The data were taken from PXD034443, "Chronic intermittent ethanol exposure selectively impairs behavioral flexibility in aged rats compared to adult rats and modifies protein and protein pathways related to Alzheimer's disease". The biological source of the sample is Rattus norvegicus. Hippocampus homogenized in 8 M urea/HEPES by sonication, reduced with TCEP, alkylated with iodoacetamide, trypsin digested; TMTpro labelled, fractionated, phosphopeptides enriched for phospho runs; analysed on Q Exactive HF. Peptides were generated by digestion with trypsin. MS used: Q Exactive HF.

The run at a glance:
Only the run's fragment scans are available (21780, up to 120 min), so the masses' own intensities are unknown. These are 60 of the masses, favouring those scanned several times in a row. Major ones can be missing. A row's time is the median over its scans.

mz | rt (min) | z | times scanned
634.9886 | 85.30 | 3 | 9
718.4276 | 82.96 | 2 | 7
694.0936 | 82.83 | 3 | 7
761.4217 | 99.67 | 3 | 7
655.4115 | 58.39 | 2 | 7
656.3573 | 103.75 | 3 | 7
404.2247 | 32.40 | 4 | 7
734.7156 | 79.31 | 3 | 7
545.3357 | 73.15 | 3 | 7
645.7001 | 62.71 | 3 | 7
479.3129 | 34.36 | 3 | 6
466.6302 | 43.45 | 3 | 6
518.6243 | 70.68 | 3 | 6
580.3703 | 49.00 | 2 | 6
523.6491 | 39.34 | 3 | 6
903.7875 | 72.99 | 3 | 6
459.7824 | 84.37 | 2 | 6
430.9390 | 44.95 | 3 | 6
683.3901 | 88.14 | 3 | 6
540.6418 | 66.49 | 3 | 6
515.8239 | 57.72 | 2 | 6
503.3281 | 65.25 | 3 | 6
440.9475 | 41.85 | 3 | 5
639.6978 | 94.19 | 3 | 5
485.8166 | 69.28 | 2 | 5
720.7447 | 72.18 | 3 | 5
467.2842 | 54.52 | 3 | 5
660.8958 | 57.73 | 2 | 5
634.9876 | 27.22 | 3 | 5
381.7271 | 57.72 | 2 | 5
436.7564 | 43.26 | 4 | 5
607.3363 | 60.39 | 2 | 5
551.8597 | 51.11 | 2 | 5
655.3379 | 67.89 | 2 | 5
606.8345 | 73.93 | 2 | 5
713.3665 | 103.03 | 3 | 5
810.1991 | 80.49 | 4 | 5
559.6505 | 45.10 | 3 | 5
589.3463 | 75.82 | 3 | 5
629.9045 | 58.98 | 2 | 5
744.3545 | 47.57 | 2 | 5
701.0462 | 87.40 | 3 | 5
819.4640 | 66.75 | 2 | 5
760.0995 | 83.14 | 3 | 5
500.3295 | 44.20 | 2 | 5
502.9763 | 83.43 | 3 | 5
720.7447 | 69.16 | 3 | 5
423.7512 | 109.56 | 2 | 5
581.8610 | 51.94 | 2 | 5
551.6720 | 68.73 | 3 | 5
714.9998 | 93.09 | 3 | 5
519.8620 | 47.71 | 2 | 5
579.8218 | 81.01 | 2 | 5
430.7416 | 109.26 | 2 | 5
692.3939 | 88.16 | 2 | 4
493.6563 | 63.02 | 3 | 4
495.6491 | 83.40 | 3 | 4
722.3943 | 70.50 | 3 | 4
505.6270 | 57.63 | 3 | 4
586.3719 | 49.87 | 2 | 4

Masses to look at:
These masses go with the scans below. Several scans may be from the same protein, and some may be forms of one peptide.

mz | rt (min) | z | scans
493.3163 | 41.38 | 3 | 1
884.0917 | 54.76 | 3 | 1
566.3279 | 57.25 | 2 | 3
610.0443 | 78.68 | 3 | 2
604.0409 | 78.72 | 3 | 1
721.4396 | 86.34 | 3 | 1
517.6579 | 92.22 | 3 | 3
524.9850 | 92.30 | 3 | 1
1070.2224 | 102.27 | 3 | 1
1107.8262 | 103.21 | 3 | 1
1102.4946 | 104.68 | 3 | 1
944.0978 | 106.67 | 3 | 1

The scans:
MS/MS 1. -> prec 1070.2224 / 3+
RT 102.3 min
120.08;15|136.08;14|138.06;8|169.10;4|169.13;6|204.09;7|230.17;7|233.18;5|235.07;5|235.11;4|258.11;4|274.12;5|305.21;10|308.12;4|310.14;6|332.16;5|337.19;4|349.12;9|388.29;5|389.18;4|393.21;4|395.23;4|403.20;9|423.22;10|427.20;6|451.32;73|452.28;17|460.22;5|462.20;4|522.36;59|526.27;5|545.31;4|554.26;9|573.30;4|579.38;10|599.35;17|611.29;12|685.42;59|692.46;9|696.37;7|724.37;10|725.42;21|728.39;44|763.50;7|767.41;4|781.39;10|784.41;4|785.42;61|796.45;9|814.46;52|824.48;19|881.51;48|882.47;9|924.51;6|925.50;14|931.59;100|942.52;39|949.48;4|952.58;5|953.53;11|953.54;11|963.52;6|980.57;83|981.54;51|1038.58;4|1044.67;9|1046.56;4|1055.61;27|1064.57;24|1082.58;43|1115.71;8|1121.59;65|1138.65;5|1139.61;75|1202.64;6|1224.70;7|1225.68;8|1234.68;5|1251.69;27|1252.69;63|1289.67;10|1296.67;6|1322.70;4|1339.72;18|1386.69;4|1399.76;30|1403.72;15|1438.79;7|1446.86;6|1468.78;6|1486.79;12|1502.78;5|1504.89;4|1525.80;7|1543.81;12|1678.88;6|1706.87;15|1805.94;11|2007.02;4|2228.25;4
Putative peptide: (tmtpro)-FFEGPVTGIFSGYVNSM(ox)LQEYAK(tmtpro) (confident)
Peak annotations: [(451.32, "y1"), (522.36, "y2"), (685.42, "y3"), (814.46, "y4"), (942.52, "y5"), (1055.61, "y6"), (1202.64, "y7"), (1289.67, "y8"), (1403.72, "y9"), (1502.78, "y10"), (452.28, "b1"), (599.35, "b2"), (728.39, "b3"), (785.42, "b4"), (882.47, "b5"), (981.54, "b6"), (1082.58, "b7"), (1139.61, "b8"), (1252.69, "b9"), (1399.76, "b10"), (1486.79, "b11"), (1543.81, "b12"), (1706.87, "b13"), (1805.94, "b14"), (2007.02, "b16"), (796.45, "y4-H2O"), (924.51, "y5-H2O"), (925.50, "y5-NH3"), (1038.58, "y6-NH3"), (1138.65, "y7-CH4SO"), (1339.72, "y9-CH4SO"), (1386.69, "y9-NH3"), (1438.79, "y10-CH4SO"), (767.41, "b4-H2O"), (963.52, "b6-H2O"), (1064.57, "b7-H2O"), (1121.59, "b8-H2O"), (1234.68, "b9-H2O"), (1468.78, "b11-H2O"), (1525.80, "b12-H2O"), (953.54, "a6"), (1224.70, "a9"), (1678.88, "a13"), (235.07, "internal SM(ox)"), (235.11, "internal FS"), (258.11, "internal QE"), (308.12, "internal SGY"), (349.12, "internal NSM(ox)"), (389.18, "internal M(ox)LQ"), (462.20, "internal NSM(ox)L"), (120.08, "F immonium"), (136.08, "Y immonium"), (305.21, "whole tag")]
Probably mixed in: (tmtpro)-SYAVVGVPPDIMGIGPAYAIPAALQK(tmtpro)/3 at m/z 1069.61, with y2 579.38, y3 692.46, b4 725.42, y4 763.50, b5 824.48, b6 881.51, y6 931.59, b7 980.57, y7 1044.67, y8 1115.71, y11 1446.86

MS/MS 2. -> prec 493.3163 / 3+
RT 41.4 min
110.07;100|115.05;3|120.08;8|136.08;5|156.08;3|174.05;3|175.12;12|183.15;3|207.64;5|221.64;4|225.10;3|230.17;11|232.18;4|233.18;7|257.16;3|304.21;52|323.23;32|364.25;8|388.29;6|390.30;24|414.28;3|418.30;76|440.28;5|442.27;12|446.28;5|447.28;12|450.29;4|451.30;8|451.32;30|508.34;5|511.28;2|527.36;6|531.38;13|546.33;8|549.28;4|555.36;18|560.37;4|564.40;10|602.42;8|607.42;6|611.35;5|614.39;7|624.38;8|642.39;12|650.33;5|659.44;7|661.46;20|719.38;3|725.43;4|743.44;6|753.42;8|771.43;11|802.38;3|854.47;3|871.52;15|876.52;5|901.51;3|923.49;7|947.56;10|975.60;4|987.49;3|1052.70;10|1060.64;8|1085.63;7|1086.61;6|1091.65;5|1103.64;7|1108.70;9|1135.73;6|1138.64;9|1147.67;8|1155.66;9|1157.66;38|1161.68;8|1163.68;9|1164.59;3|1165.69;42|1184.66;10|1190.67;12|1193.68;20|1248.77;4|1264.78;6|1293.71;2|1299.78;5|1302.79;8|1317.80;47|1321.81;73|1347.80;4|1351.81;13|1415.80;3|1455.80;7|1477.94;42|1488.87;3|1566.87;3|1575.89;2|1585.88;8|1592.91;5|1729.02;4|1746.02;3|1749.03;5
Putative peptide: (tmtpro)-LIAGPDK(tmtpro)R (confident)
Peak annotations: [(175.12, "y1"), (607.42, "y2"), (304.21, "y2²⁺"), (876.52, "y5"), (947.56, "y6"), (1060.64, "y7"), (418.30, "b1"), (531.38, "b2"), (602.42, "b3"), (659.44, "b4"), (871.52, "b6"), (390.30, "a1"), (1477.94, "p")]

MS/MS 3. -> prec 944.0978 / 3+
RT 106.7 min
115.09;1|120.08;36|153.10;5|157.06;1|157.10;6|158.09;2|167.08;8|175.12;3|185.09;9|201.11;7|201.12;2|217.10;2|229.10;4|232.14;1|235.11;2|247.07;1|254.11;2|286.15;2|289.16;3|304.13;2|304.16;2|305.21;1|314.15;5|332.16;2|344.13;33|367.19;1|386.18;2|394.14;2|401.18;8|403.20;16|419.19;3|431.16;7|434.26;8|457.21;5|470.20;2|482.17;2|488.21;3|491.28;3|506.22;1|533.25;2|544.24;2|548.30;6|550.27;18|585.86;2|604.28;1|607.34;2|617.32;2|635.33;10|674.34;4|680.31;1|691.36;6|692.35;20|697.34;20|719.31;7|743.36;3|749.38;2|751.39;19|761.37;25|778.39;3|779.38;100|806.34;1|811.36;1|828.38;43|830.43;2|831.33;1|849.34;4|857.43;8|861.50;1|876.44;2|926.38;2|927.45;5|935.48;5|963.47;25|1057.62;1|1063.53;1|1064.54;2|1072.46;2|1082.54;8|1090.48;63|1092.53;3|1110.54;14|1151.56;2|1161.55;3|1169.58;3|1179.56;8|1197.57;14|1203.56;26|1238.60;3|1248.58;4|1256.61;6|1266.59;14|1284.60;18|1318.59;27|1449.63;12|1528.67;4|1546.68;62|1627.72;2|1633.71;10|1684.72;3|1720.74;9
Putative peptide: (tmtpro)-EGGSGSPSFSSPMDIFDMFFGGGGR (confident)
Peak annotations: [(175.12, "y1"), (232.14, "y2"), (289.16, "y3"), (403.20, "y5"), (550.27, "y6"), (697.34, "y7"), (828.38, "y8"), (1090.48, "y10"), (1203.56, "y11"), (1318.59, "y12"), (1449.63, "y13"), (1546.68, "y14"), (1633.71, "y15"), (1720.74, "y16"), (434.26, "b1"), (491.28, "b2"), (548.30, "b3"), (635.33, "b4"), (692.35, "b5"), (779.38, "b6"), (876.44, "b7"), (963.47, "b8"), (1110.54, "b9"), (1197.57, "b10"), (1284.60, "b11"), (1627.72, "b14"), (158.09, "y1-NH3"), (386.18, "y5-NH3"), (533.25, "y6-NH3"), (680.31, "y7-NH3"), (811.36, "y8-NH3"), (926.38, "y9-NH3"), (1072.46, "y10-H2O"), (1528.67, "y14-H2O"), (617.32, "b4-H2O"), (674.34, "b5-H2O"), (761.37, "b6-H2O"), (1092.53, "b9-H2O"), (1179.56, "b10-H2O"), (1266.59, "b11-H2O"), (607.34, "a4"), (751.39, "a6"), (935.48, "a8"), (1082.54, "a9"), (1169.58, "a10"), (1256.61, "a11"), (157.10, "internal SP-CO"), (167.08, "internal SP-H2O"), (185.09, "internal SP"), (201.11, "internal PM-CO"), (217.10, "internal SF-H2O"), (229.10, "internal PM"), (235.11, "internal SF"), (247.07, "internal MD"), (314.15, "internal PSF-H2O"), (332.16, "internal PSF"), (344.13, "internal PMD"), (394.14, "internal FDM"), (419.19, "internal SPSF"), (431.16, "internal SPMD"), (457.21, "internal PMDI"), (506.22, "internal PSFSS"), (604.28, "internal PMDIF"), (719.31, "internal PMDIFD"), (120.08, "F immonium"), (305.21, "whole tag")]

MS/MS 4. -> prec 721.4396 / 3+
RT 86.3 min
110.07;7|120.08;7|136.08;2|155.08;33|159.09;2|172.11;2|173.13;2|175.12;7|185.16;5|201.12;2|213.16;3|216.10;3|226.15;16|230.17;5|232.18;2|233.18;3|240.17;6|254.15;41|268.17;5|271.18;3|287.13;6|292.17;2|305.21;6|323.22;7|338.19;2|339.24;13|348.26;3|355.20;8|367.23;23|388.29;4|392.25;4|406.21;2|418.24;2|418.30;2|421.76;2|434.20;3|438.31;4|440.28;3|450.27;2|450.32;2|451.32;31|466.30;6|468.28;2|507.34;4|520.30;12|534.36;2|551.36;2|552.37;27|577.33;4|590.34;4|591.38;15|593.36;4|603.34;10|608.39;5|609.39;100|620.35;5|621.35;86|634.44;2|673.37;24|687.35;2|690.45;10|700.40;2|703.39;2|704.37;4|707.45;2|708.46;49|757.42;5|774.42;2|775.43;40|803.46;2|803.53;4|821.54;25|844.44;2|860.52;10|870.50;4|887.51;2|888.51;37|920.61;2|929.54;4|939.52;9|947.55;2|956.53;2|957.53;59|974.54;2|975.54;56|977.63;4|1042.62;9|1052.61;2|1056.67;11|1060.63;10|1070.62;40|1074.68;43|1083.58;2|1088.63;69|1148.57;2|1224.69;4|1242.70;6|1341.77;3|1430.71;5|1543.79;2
Putative peptide: (tmtpro)-SQTPGISLPGVLVGTK(tmtpro) (confident)
Peak annotations: [(451.32, "y1"), (552.37, "y2"), (609.39, "y3"), (708.46, "y4"), (821.54, "y5"), (920.61, "y6"), (977.63, "y7"), (1074.68, "y8"), (392.25, "b1"), (520.30, "b2"), (621.35, "b3"), (775.43, "b5"), (888.51, "b6"), (975.54, "b7"), (1088.63, "b8"), (1242.70, "b10"), (1341.77, "b11"), (534.36, "y2-H2O"), (591.38, "y3-H2O"), (690.45, "y4-H2O"), (803.53, "y5-H2O"), (1056.67, "y8-H2O"), (603.34, "b3-H2O"), (700.40, "b4-H2O"), (757.42, "b5-H2O"), (870.50, "b6-H2O"), (957.53, "b7-H2O"), (1070.62, "b8-H2O"), (1224.69, "b10-H2O"), (593.36, "a3"), (860.52, "a6"), (947.55, "a7"), (1060.63, "a8"), (155.08, "internal PG"), (173.13, "internal IS-CO"), (185.16, "internal VL-CO"), (201.12, "internal IS"), (213.16, "internal VL"), (254.15, "internal PGV"), (268.17, "internal PGI"), (355.20, "internal PGIS"), (367.23, "internal LPGV"), (466.30, "internal PGVLV"), (468.28, "internal PGISL"), (305.21, "whole tag")]

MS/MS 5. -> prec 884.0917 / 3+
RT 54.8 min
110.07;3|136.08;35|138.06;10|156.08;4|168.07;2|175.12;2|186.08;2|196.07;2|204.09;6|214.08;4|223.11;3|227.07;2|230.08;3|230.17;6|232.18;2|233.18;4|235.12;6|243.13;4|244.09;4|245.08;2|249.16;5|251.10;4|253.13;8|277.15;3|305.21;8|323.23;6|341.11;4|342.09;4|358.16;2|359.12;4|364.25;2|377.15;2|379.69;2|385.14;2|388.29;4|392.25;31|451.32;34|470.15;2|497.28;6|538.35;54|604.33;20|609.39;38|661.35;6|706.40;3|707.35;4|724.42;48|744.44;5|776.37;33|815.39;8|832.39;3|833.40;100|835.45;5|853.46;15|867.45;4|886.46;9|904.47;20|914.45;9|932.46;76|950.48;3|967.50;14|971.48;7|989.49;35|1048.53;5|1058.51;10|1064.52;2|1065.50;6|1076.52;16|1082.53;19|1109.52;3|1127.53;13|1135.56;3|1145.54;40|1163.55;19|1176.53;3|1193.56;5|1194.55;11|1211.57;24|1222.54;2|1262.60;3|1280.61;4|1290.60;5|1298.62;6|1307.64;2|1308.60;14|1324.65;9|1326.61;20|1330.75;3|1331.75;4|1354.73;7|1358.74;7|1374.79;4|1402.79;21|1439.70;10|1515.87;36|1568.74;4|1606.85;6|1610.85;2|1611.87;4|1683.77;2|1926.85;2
Putative peptide: (tmtpro)-SPDGDGVGSSYIEDNEDASK(tmtpro) (confident)
Peak annotations: [(451.32, "y1"), (538.35, "y2"), (609.39, "y3"), (724.42, "y4"), (853.46, "y5"), (967.50, "y6"), (1082.53, "y7"), (1211.57, "y8"), (1324.65, "y9"), (392.25, "b1"), (604.33, "b3"), (661.35, "b4"), (776.37, "b5"), (833.40, "b6"), (932.46, "b7"), (989.49, "b8"), (1076.52, "b9"), (1163.55, "b10"), (1326.61, "b11"), (1439.70, "b12"), (1568.74, "b13"), (1683.77, "b14"), (1926.85, "b16"), (706.40, "y4-H2O"), (835.45, "y5-H2O"), (950.48, "y6-NH3"), (1064.52, "y7-H2O"), (1065.50, "y7-NH3"), (1193.56, "y8-H2O"), (1194.55, "y8-NH3"), (1307.64, "y9-NH3"), (815.39, "b6-H2O"), (914.45, "b7-H2O"), (971.48, "b8-H2O"), (1058.51, "b9-H2O"), (1145.54, "b10-H2O"), (1308.60, "b11-H2O"), (364.25, "a1"), (904.47, "a7"), (1048.53, "a9"), (1135.56, "a10"), (1298.62, "a11"), (223.11, "internal SY-CO"), (227.07, "internal ED-H2O"), (230.08, "internal DN"), (243.13, "internal IE"), (244.09, "internal NE"), (245.08, "internal ED"), (249.16, "internal YI-CO"), (251.10, "internal SY"), (277.15, "internal YI"), (341.11, "internal EDN-H2O"), (358.16, "internal IED"), (359.12, "internal EDN"), (385.14, "internal PDGD"), (136.08, "Y immonium"), (305.21, "whole tag")]

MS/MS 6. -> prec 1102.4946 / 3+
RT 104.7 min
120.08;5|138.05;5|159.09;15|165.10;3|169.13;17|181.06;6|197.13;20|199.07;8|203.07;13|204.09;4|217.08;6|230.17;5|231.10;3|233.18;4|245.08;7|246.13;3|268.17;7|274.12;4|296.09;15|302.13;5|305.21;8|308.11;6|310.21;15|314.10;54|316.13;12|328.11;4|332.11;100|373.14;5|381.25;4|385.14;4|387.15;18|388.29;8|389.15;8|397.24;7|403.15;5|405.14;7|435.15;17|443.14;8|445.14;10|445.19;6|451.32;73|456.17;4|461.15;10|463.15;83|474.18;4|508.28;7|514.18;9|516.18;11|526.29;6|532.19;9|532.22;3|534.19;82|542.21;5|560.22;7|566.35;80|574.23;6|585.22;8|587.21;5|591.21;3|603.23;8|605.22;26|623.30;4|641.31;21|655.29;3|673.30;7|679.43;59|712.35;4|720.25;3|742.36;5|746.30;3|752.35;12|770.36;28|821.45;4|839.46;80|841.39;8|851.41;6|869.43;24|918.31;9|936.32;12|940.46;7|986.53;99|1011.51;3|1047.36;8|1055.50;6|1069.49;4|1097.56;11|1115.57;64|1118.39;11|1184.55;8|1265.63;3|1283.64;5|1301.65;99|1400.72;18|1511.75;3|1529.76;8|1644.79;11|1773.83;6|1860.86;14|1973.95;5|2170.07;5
Putative peptide: (ac)-SSDMAADDTEAPVLSEDEVWEFC(cam)LDK(tmtpro) (confident)
Peak annotations: [(451.32, "y1"), (566.35, "y2"), (679.43, "y3"), (839.46, "y4"), (986.53, "y5"), (1115.57, "y6"), (1301.65, "y7"), (1400.72, "y8"), (1529.76, "y9"), (1644.79, "y10"), (1773.83, "y11"), (1860.86, "y12"), (1973.95, "y13"), (2170.07, "y15"), (217.08, "b2"), (332.11, "b3"), (463.15, "b4"), (534.19, "b5"), (605.22, "b6"), (720.25, "b7"), (936.32, "b9"), (821.45, "y4-H2O"), (1097.56, "y6-H2O"), (1283.64, "y7-H2O"), (1511.75, "y9-H2O"), (199.07, "b2-H2O"), (314.10, "b3-H2O"), (445.14, "b4-H2O"), (516.18, "b5-H2O"), (587.21, "b6-H2O"), (918.31, "b9-H2O"), (1047.36, "b10-H2O"), (1118.39, "b11-H2O"), (435.15, "a4"), (169.13, "internal PV-CO"), (197.13, "internal PV"), (203.07, "internal SD"), (231.10, "internal TE"), (245.08, "internal ED"), (246.13, "internal C(cam)L-CO"), (268.17, "internal APV"), (274.12, "internal C(cam)L"), (302.13, "internal TEA"), (308.11, "internal FC(cam)"), (310.21, "internal PVL"), (316.13, "internal WE"), (373.14, "internal AADD"), (381.25, "internal APVL"), (389.15, "internal C(cam)LD"), (397.24, "internal PVLS"), (403.15, "internal ADDT"), (405.14, "internal SDMA"), (445.19, "internal LSED"), (461.15, "internal DDTE"), (526.29, "internal PVLSE"), (641.31, "internal PVLSED"), (120.08, "F immonium"), (159.09, "W immonium"), (305.21, "whole tag")]

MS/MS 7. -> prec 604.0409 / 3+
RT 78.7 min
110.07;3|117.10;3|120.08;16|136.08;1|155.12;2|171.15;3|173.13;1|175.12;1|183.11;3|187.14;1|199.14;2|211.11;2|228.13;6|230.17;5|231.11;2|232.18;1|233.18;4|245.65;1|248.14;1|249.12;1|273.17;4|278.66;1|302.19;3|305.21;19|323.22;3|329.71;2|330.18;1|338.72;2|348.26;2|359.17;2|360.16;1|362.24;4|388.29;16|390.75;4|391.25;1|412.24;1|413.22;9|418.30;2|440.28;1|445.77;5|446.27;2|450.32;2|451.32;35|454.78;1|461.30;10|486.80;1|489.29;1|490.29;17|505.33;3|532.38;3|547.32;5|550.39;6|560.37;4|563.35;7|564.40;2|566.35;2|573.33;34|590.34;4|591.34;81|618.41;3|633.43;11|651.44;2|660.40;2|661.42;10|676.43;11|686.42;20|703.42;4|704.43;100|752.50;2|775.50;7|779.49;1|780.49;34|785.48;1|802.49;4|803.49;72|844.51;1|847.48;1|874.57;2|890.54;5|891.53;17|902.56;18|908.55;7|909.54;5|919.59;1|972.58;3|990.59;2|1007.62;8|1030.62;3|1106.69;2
Putative peptide: (tmtpro)-GQTLVVQFT(-h2o)VK(tmtpro) (fairly confident)
Peak annotations: [(451.32, "y1"), (550.39, "y2"), (633.43, "y3"), (780.49, "y4"), (390.75, "y4²⁺"), (908.55, "y5"), (454.78, "y5²⁺"), (1007.62, "y6"), (1106.69, "y7"), (362.24, "b1"), (490.29, "b2"), (591.34, "b3"), (704.43, "b4"), (803.49, "b5"), (902.56, "b6"), (1030.62, "b7"), (532.38, "y2-H2O"), (890.54, "y5-H2O"), (891.53, "y5-NH3"), (445.77, "y5-H2O²⁺"), (446.27, "y5-NH3²⁺"), (990.59, "y6-NH3"), (573.33, "b3-H2O"), (686.42, "b4-H2O"), (785.48, "b5-H2O"), (563.35, "a3"), (676.43, "a4"), (775.50, "a5"), (874.57, "a6"), (155.12, "internal T(-h2o)V-CO"), (171.15, "internal VV-CO"), (183.11, "internal T(-h2o)V"), (199.14, "internal VV"), (228.13, "internal VQ"), (231.11, "internal FT(-h2o)"), (330.18, "internal FT(-h2o)V"), (359.17, "internal QFT(-h2o)"), (120.08, "F immonium"), (305.21, "whole tag")]

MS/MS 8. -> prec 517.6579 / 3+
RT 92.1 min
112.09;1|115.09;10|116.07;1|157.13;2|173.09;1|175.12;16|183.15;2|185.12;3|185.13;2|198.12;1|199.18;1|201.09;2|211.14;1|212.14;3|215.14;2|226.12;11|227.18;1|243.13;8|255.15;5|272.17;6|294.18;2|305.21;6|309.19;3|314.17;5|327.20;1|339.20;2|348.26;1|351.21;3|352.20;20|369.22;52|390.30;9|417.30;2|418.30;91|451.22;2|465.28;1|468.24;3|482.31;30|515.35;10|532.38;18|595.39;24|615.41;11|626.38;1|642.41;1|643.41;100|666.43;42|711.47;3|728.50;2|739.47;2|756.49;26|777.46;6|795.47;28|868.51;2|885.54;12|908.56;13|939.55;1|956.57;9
Putative peptide: (tmtpro)-LPQLEALLPPR (confident)
Peak annotations: [(175.12, "y1"), (272.17, "y2"), (369.22, "y3"), (185.12, "y3²⁺"), (482.31, "y4"), (595.39, "y5"), (666.43, "y6"), (795.47, "y7"), (908.56, "y8"), (418.30, "b1"), (515.35, "b2"), (643.41, "b3"), (756.49, "b4"), (885.54, "b5"), (956.57, "b6"), (255.15, "y2-NH3"), (351.21, "y3-H2O"), (352.20, "y3-NH3"), (465.28, "y4-NH3"), (777.46, "y7-H2O"), (626.38, "b3-NH3"), (739.47, "b4-NH3"), (868.51, "b5-NH3"), (939.55, "b6-NH3"), (390.30, "a1"), (615.41, "a3"), (728.50, "a4"), (157.13, "internal AL-CO"), (173.09, "internal EA-CO"), (183.15, "internal LP-CO"), (185.13, "internal AL"), (198.12, "internal PQ-CO"), (199.18, "internal LL-CO"), (201.09, "internal EA"), (211.14, "internal LP"), (215.14, "internal LE-CO"), (226.12, "internal PQ"), (227.18, "internal LL"), (243.13, "internal LE"), (314.17, "internal LEA"), (339.20, "internal PQL"), (468.24, "internal PQLE"), (112.09, "R-NH3 immonium"), (305.21, "whole tag")]

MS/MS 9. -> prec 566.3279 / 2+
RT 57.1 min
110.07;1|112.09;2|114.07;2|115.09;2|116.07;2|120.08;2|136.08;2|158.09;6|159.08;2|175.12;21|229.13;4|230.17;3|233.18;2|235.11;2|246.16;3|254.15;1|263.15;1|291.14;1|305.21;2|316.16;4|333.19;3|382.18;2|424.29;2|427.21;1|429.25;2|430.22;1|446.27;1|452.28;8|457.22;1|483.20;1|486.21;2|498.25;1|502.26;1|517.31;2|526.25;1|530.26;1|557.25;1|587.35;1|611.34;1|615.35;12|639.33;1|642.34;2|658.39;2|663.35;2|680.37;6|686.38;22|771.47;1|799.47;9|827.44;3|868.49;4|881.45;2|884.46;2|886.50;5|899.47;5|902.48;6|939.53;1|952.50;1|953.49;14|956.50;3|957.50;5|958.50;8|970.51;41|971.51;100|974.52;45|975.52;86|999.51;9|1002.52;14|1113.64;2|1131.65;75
Putative peptide: (tmtpro)-FYALSAR (confident)
Peak annotations: [(175.12, "y1"), (246.16, "y2"), (333.19, "y3"), (446.27, "y4"), (517.31, "y5"), (680.37, "y6"), (452.28, "b1"), (615.35, "b2"), (686.38, "b3"), (799.47, "b4"), (886.50, "b5"), (158.09, "y1-NH3"), (229.13, "y2-NH3"), (316.16, "y3-NH3"), (429.25, "y4-NH3"), (663.35, "y6-NH3"), (868.49, "b5-H2O"), (939.53, "b6-H2O"), (424.29, "a1"), (587.35, "a2"), (658.39, "a3"), (771.47, "a4"), (1131.65, "p"), (112.09, "R-NH3 immonium"), (120.08, "F immonium"), (136.08, "Y immonium"), (305.21, "whole tag")]

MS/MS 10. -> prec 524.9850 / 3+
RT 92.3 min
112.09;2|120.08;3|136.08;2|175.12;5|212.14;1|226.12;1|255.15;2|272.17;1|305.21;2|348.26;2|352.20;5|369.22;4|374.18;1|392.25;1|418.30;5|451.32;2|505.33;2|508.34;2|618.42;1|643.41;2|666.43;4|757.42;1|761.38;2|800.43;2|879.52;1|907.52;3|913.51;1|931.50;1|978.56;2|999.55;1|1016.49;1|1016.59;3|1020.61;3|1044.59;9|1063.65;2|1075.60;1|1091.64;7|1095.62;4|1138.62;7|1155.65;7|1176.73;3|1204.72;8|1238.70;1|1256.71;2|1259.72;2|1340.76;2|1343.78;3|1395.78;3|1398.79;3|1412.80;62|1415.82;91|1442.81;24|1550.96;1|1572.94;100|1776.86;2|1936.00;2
Against scan 8, this peptide measures about 21.98 Da heavier. The peaks in common include scan 8's b1, b3, y1, y2, y3 and y6. Moved by the same mass: that scan's b5 to 907.52, b6 to 978.56.
Putative peptide: (tmtpro)-LPQLEALLPPR + a sodium ion in place of a proton (+21.982 Da) (site open) (fairly confident)
Peak annotations: [(175.12, "y1"), (272.17, "y2"), (369.22, "y3"), (666.43, "y6"), (1155.65, "y10"), (418.30, "b1"), (643.41, "b3"), (907.52, "b5"), (978.56, "b6"), (1091.64, "b7"), (1204.72, "b8"), (255.15, "y2-NH3"), (352.20, "y3-NH3"), (800.43, "y7-NH3"), (913.51, "y8-NH3"), (1138.62, "y10-NH3"), (879.52, "a5"), (1063.65, "a7"), (1176.73, "a8"), (1572.94, "p"), (112.09, "R-NH3 immonium"), (305.21, "whole tag")]

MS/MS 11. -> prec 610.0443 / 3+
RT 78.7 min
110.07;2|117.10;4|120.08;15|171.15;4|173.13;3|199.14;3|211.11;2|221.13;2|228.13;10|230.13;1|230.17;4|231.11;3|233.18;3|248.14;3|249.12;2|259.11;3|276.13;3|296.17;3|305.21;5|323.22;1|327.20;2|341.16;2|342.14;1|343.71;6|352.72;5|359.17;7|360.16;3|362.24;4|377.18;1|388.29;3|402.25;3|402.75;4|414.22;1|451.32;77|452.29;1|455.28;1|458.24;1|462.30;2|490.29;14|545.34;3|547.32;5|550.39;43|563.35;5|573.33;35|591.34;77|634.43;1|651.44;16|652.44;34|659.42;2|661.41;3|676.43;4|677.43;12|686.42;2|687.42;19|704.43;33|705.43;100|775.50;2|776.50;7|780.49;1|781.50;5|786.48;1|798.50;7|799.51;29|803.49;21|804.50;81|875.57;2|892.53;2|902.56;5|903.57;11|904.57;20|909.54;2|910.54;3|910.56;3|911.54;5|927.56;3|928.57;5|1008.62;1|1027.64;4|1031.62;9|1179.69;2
Against scan 7, the neutral mass is about 18.01 Da heavier. The peaks in common include that scan's b1, b2, b3, b4, b5, b6, y1 and y2. Shifted by that mass: scan 7's y3 to 651.44, y4 to 798.50.
Putative peptide: (tmtpro)-GQTLVVQFTVK(tmtpro) (confident)
Peak annotations: [(451.32, "y1"), (550.39, "y2"), (651.44, "y3"), (798.50, "y4"), (362.24, "b1"), (490.29, "b2"), (591.34, "b3"), (704.43, "b4"), (803.49, "b5"), (902.56, "b6"), (780.49, "y4-H2O"), (909.54, "y5-NH3"), (661.41, "y9-NH3²⁺"), (573.33, "b3-H2O"), (686.42, "b4-H2O"), (462.30, "a2"), (563.35, "a3"), (676.43, "a4"), (775.50, "a5"), (171.15, "internal VV-CO"), (199.14, "internal VV"), (221.13, "internal FT-CO"), (228.13, "internal VQ"), (231.11, "internal FT-H2O"), (248.14, "internal QF-CO"), (249.12, "internal FT"), (276.13, "internal QF"), (327.20, "internal VVQ"), (359.17, "internal QFT-H2O"), (377.18, "internal QFT"), (120.08, "F immonium"), (305.21, "whole tag")]

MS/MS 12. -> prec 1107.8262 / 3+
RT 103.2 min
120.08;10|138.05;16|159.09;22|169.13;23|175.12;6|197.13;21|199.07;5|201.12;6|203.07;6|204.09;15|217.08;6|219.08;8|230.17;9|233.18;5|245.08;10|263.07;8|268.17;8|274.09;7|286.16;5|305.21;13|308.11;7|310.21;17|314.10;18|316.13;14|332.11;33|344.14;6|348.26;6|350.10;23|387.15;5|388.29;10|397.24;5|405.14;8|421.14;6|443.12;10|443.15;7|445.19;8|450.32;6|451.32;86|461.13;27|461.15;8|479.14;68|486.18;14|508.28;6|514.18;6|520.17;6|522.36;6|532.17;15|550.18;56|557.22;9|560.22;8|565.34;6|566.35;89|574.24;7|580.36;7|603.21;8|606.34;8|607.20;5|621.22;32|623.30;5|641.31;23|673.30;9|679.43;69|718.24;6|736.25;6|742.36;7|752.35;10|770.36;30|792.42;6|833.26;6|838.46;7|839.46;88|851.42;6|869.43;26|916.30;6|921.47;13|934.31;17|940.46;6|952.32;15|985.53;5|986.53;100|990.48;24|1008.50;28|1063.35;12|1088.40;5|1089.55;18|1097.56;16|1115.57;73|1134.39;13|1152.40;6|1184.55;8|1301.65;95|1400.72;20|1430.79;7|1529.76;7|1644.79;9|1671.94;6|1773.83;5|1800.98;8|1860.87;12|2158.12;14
Against scan 6, the neutral mass is about 15.99 Da heavier. The peaks in common include that scan's y5, y6, y7, y8, y9, y10, y11 and y12. Shifted by that mass: that scan's b4 to 479.14, b5 to 550.18, b6 to 621.22, b7 to 736.25, b9 to 952.32.
Putative peptide: (ac)-SSDM(ox)AADDTEAPVLSEDEVWEFC(cam)LDK(tmtpro) (confident)
Peak annotations: [(451.32, "y1"), (566.35, "y2"), (679.43, "y3"), (839.46, "y4"), (986.53, "y5"), (1115.57, "y6"), (1301.65, "y7"), (1400.72, "y8"), (1529.76, "y9"), (1644.79, "y10"), (1773.83, "y11"), (1860.87, "y12"), (217.08, "b2"), (332.11, "b3"), (479.14, "b4"), (550.18, "b5"), (621.22, "b6"), (736.25, "b7"), (952.32, "b9"), (1152.40, "b11"), (1097.56, "y6-H2O"), (199.07, "b2-H2O"), (314.10, "b3-H2O"), (461.13, "b4-H2O"), (486.18, "b5-CH4SO"), (532.17, "b5-H2O"), (557.22, "b6-CH4SO"), (603.21, "b6-H2O"), (718.24, "b7-H2O"), (833.26, "b8-H2O"), (934.31, "b9-H2O"), (1063.35, "b10-H2O"), (1088.40, "b11-CH4SO"), (1134.39, "b11-H2O"), (169.13, "internal PV-CO"), (197.13, "internal PV"), (201.12, "internal LS"), (203.07, "internal SD"), (219.08, "internal M(ox)A"), (245.08, "internal ED"), (263.07, "internal DM(ox)"), (268.17, "internal APV"), (286.16, "internal VW"), (308.11, "internal FC(cam)"), (310.21, "internal PVL"), (316.13, "internal WE"), (344.14, "internal DEV"), (350.10, "internal SDM(ox)"), (397.24, "internal PVLS"), (405.14, "internal DM(ox)AA"), (421.14, "internal SDM(ox)A"), (445.19, "internal LSED"), (461.15, "internal DDTE"), (641.31, "internal PVLSED"), (120.08, "F immonium"), (159.09, "W immonium"), (305.21, "whole tag")]

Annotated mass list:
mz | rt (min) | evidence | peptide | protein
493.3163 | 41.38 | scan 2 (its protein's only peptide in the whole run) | (tmtpro)-LIAGPDK(tmtpro)R | Naprt (rests on one peptide)
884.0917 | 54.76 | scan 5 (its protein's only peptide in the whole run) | (tmtpro)-SPDGDGVGSSYIEDNEDASK(tmtpro) | Fbxo9 (rests on one peptide)
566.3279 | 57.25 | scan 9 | (tmtpro)-FYALSAR | Calr
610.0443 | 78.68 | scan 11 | (tmtpro)-GQTLVVQFTVK(tmtpro) | Calr
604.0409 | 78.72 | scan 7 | (tmtpro)-GQTLVVQFT(-h2o)VK(tmtpro) | Calr
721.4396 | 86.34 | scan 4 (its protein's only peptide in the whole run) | (tmtpro)-SQTPGISLPGVLVGTK(tmtpro) | Ift27 (rests on one peptide)
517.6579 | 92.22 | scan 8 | (tmtpro)-LPQLEALLPPR | Dnaja4
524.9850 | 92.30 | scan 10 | (tmtpro)-LPQLEALLPPR + a sodium ion in place of a proton (+21.982 Da) (site open) | Dnaja4
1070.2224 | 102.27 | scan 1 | (tmtpro)-FFEGPVTGIFSGYVNSM(ox)LQEYAK(tmtpro) | Cse1l
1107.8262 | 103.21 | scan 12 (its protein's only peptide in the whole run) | (ac)-SSDM(ox)AADDTEAPVLSEDEVWEFC(cam)LDK(tmtpro) | Nedd4 (rests on one peptide)
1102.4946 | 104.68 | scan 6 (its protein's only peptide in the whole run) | (ac)-SSDMAADDTEAPVLSEDEVWEFC(cam)LDK(tmtpro) | Nedd4 (rests on one peptide)
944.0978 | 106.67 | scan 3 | (tmtpro)-EGGSGSPSFSSPMDIFDMFFGGGGR | Dnaja4

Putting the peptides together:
- Scans 3, 8 and 10: 2 peptides of DnaJ (Hsp40) homolog, subfamily A, member 4 (Dnaja4, Q4QR73). These scans cover residues 232-256 and 498-508 of its 555 residues.
- Scans 7, 9 and 11: 2 peptides of Calreticulin (Calr, P18418). These scans cover residues 74-80 and 88-98 of its 416 residues.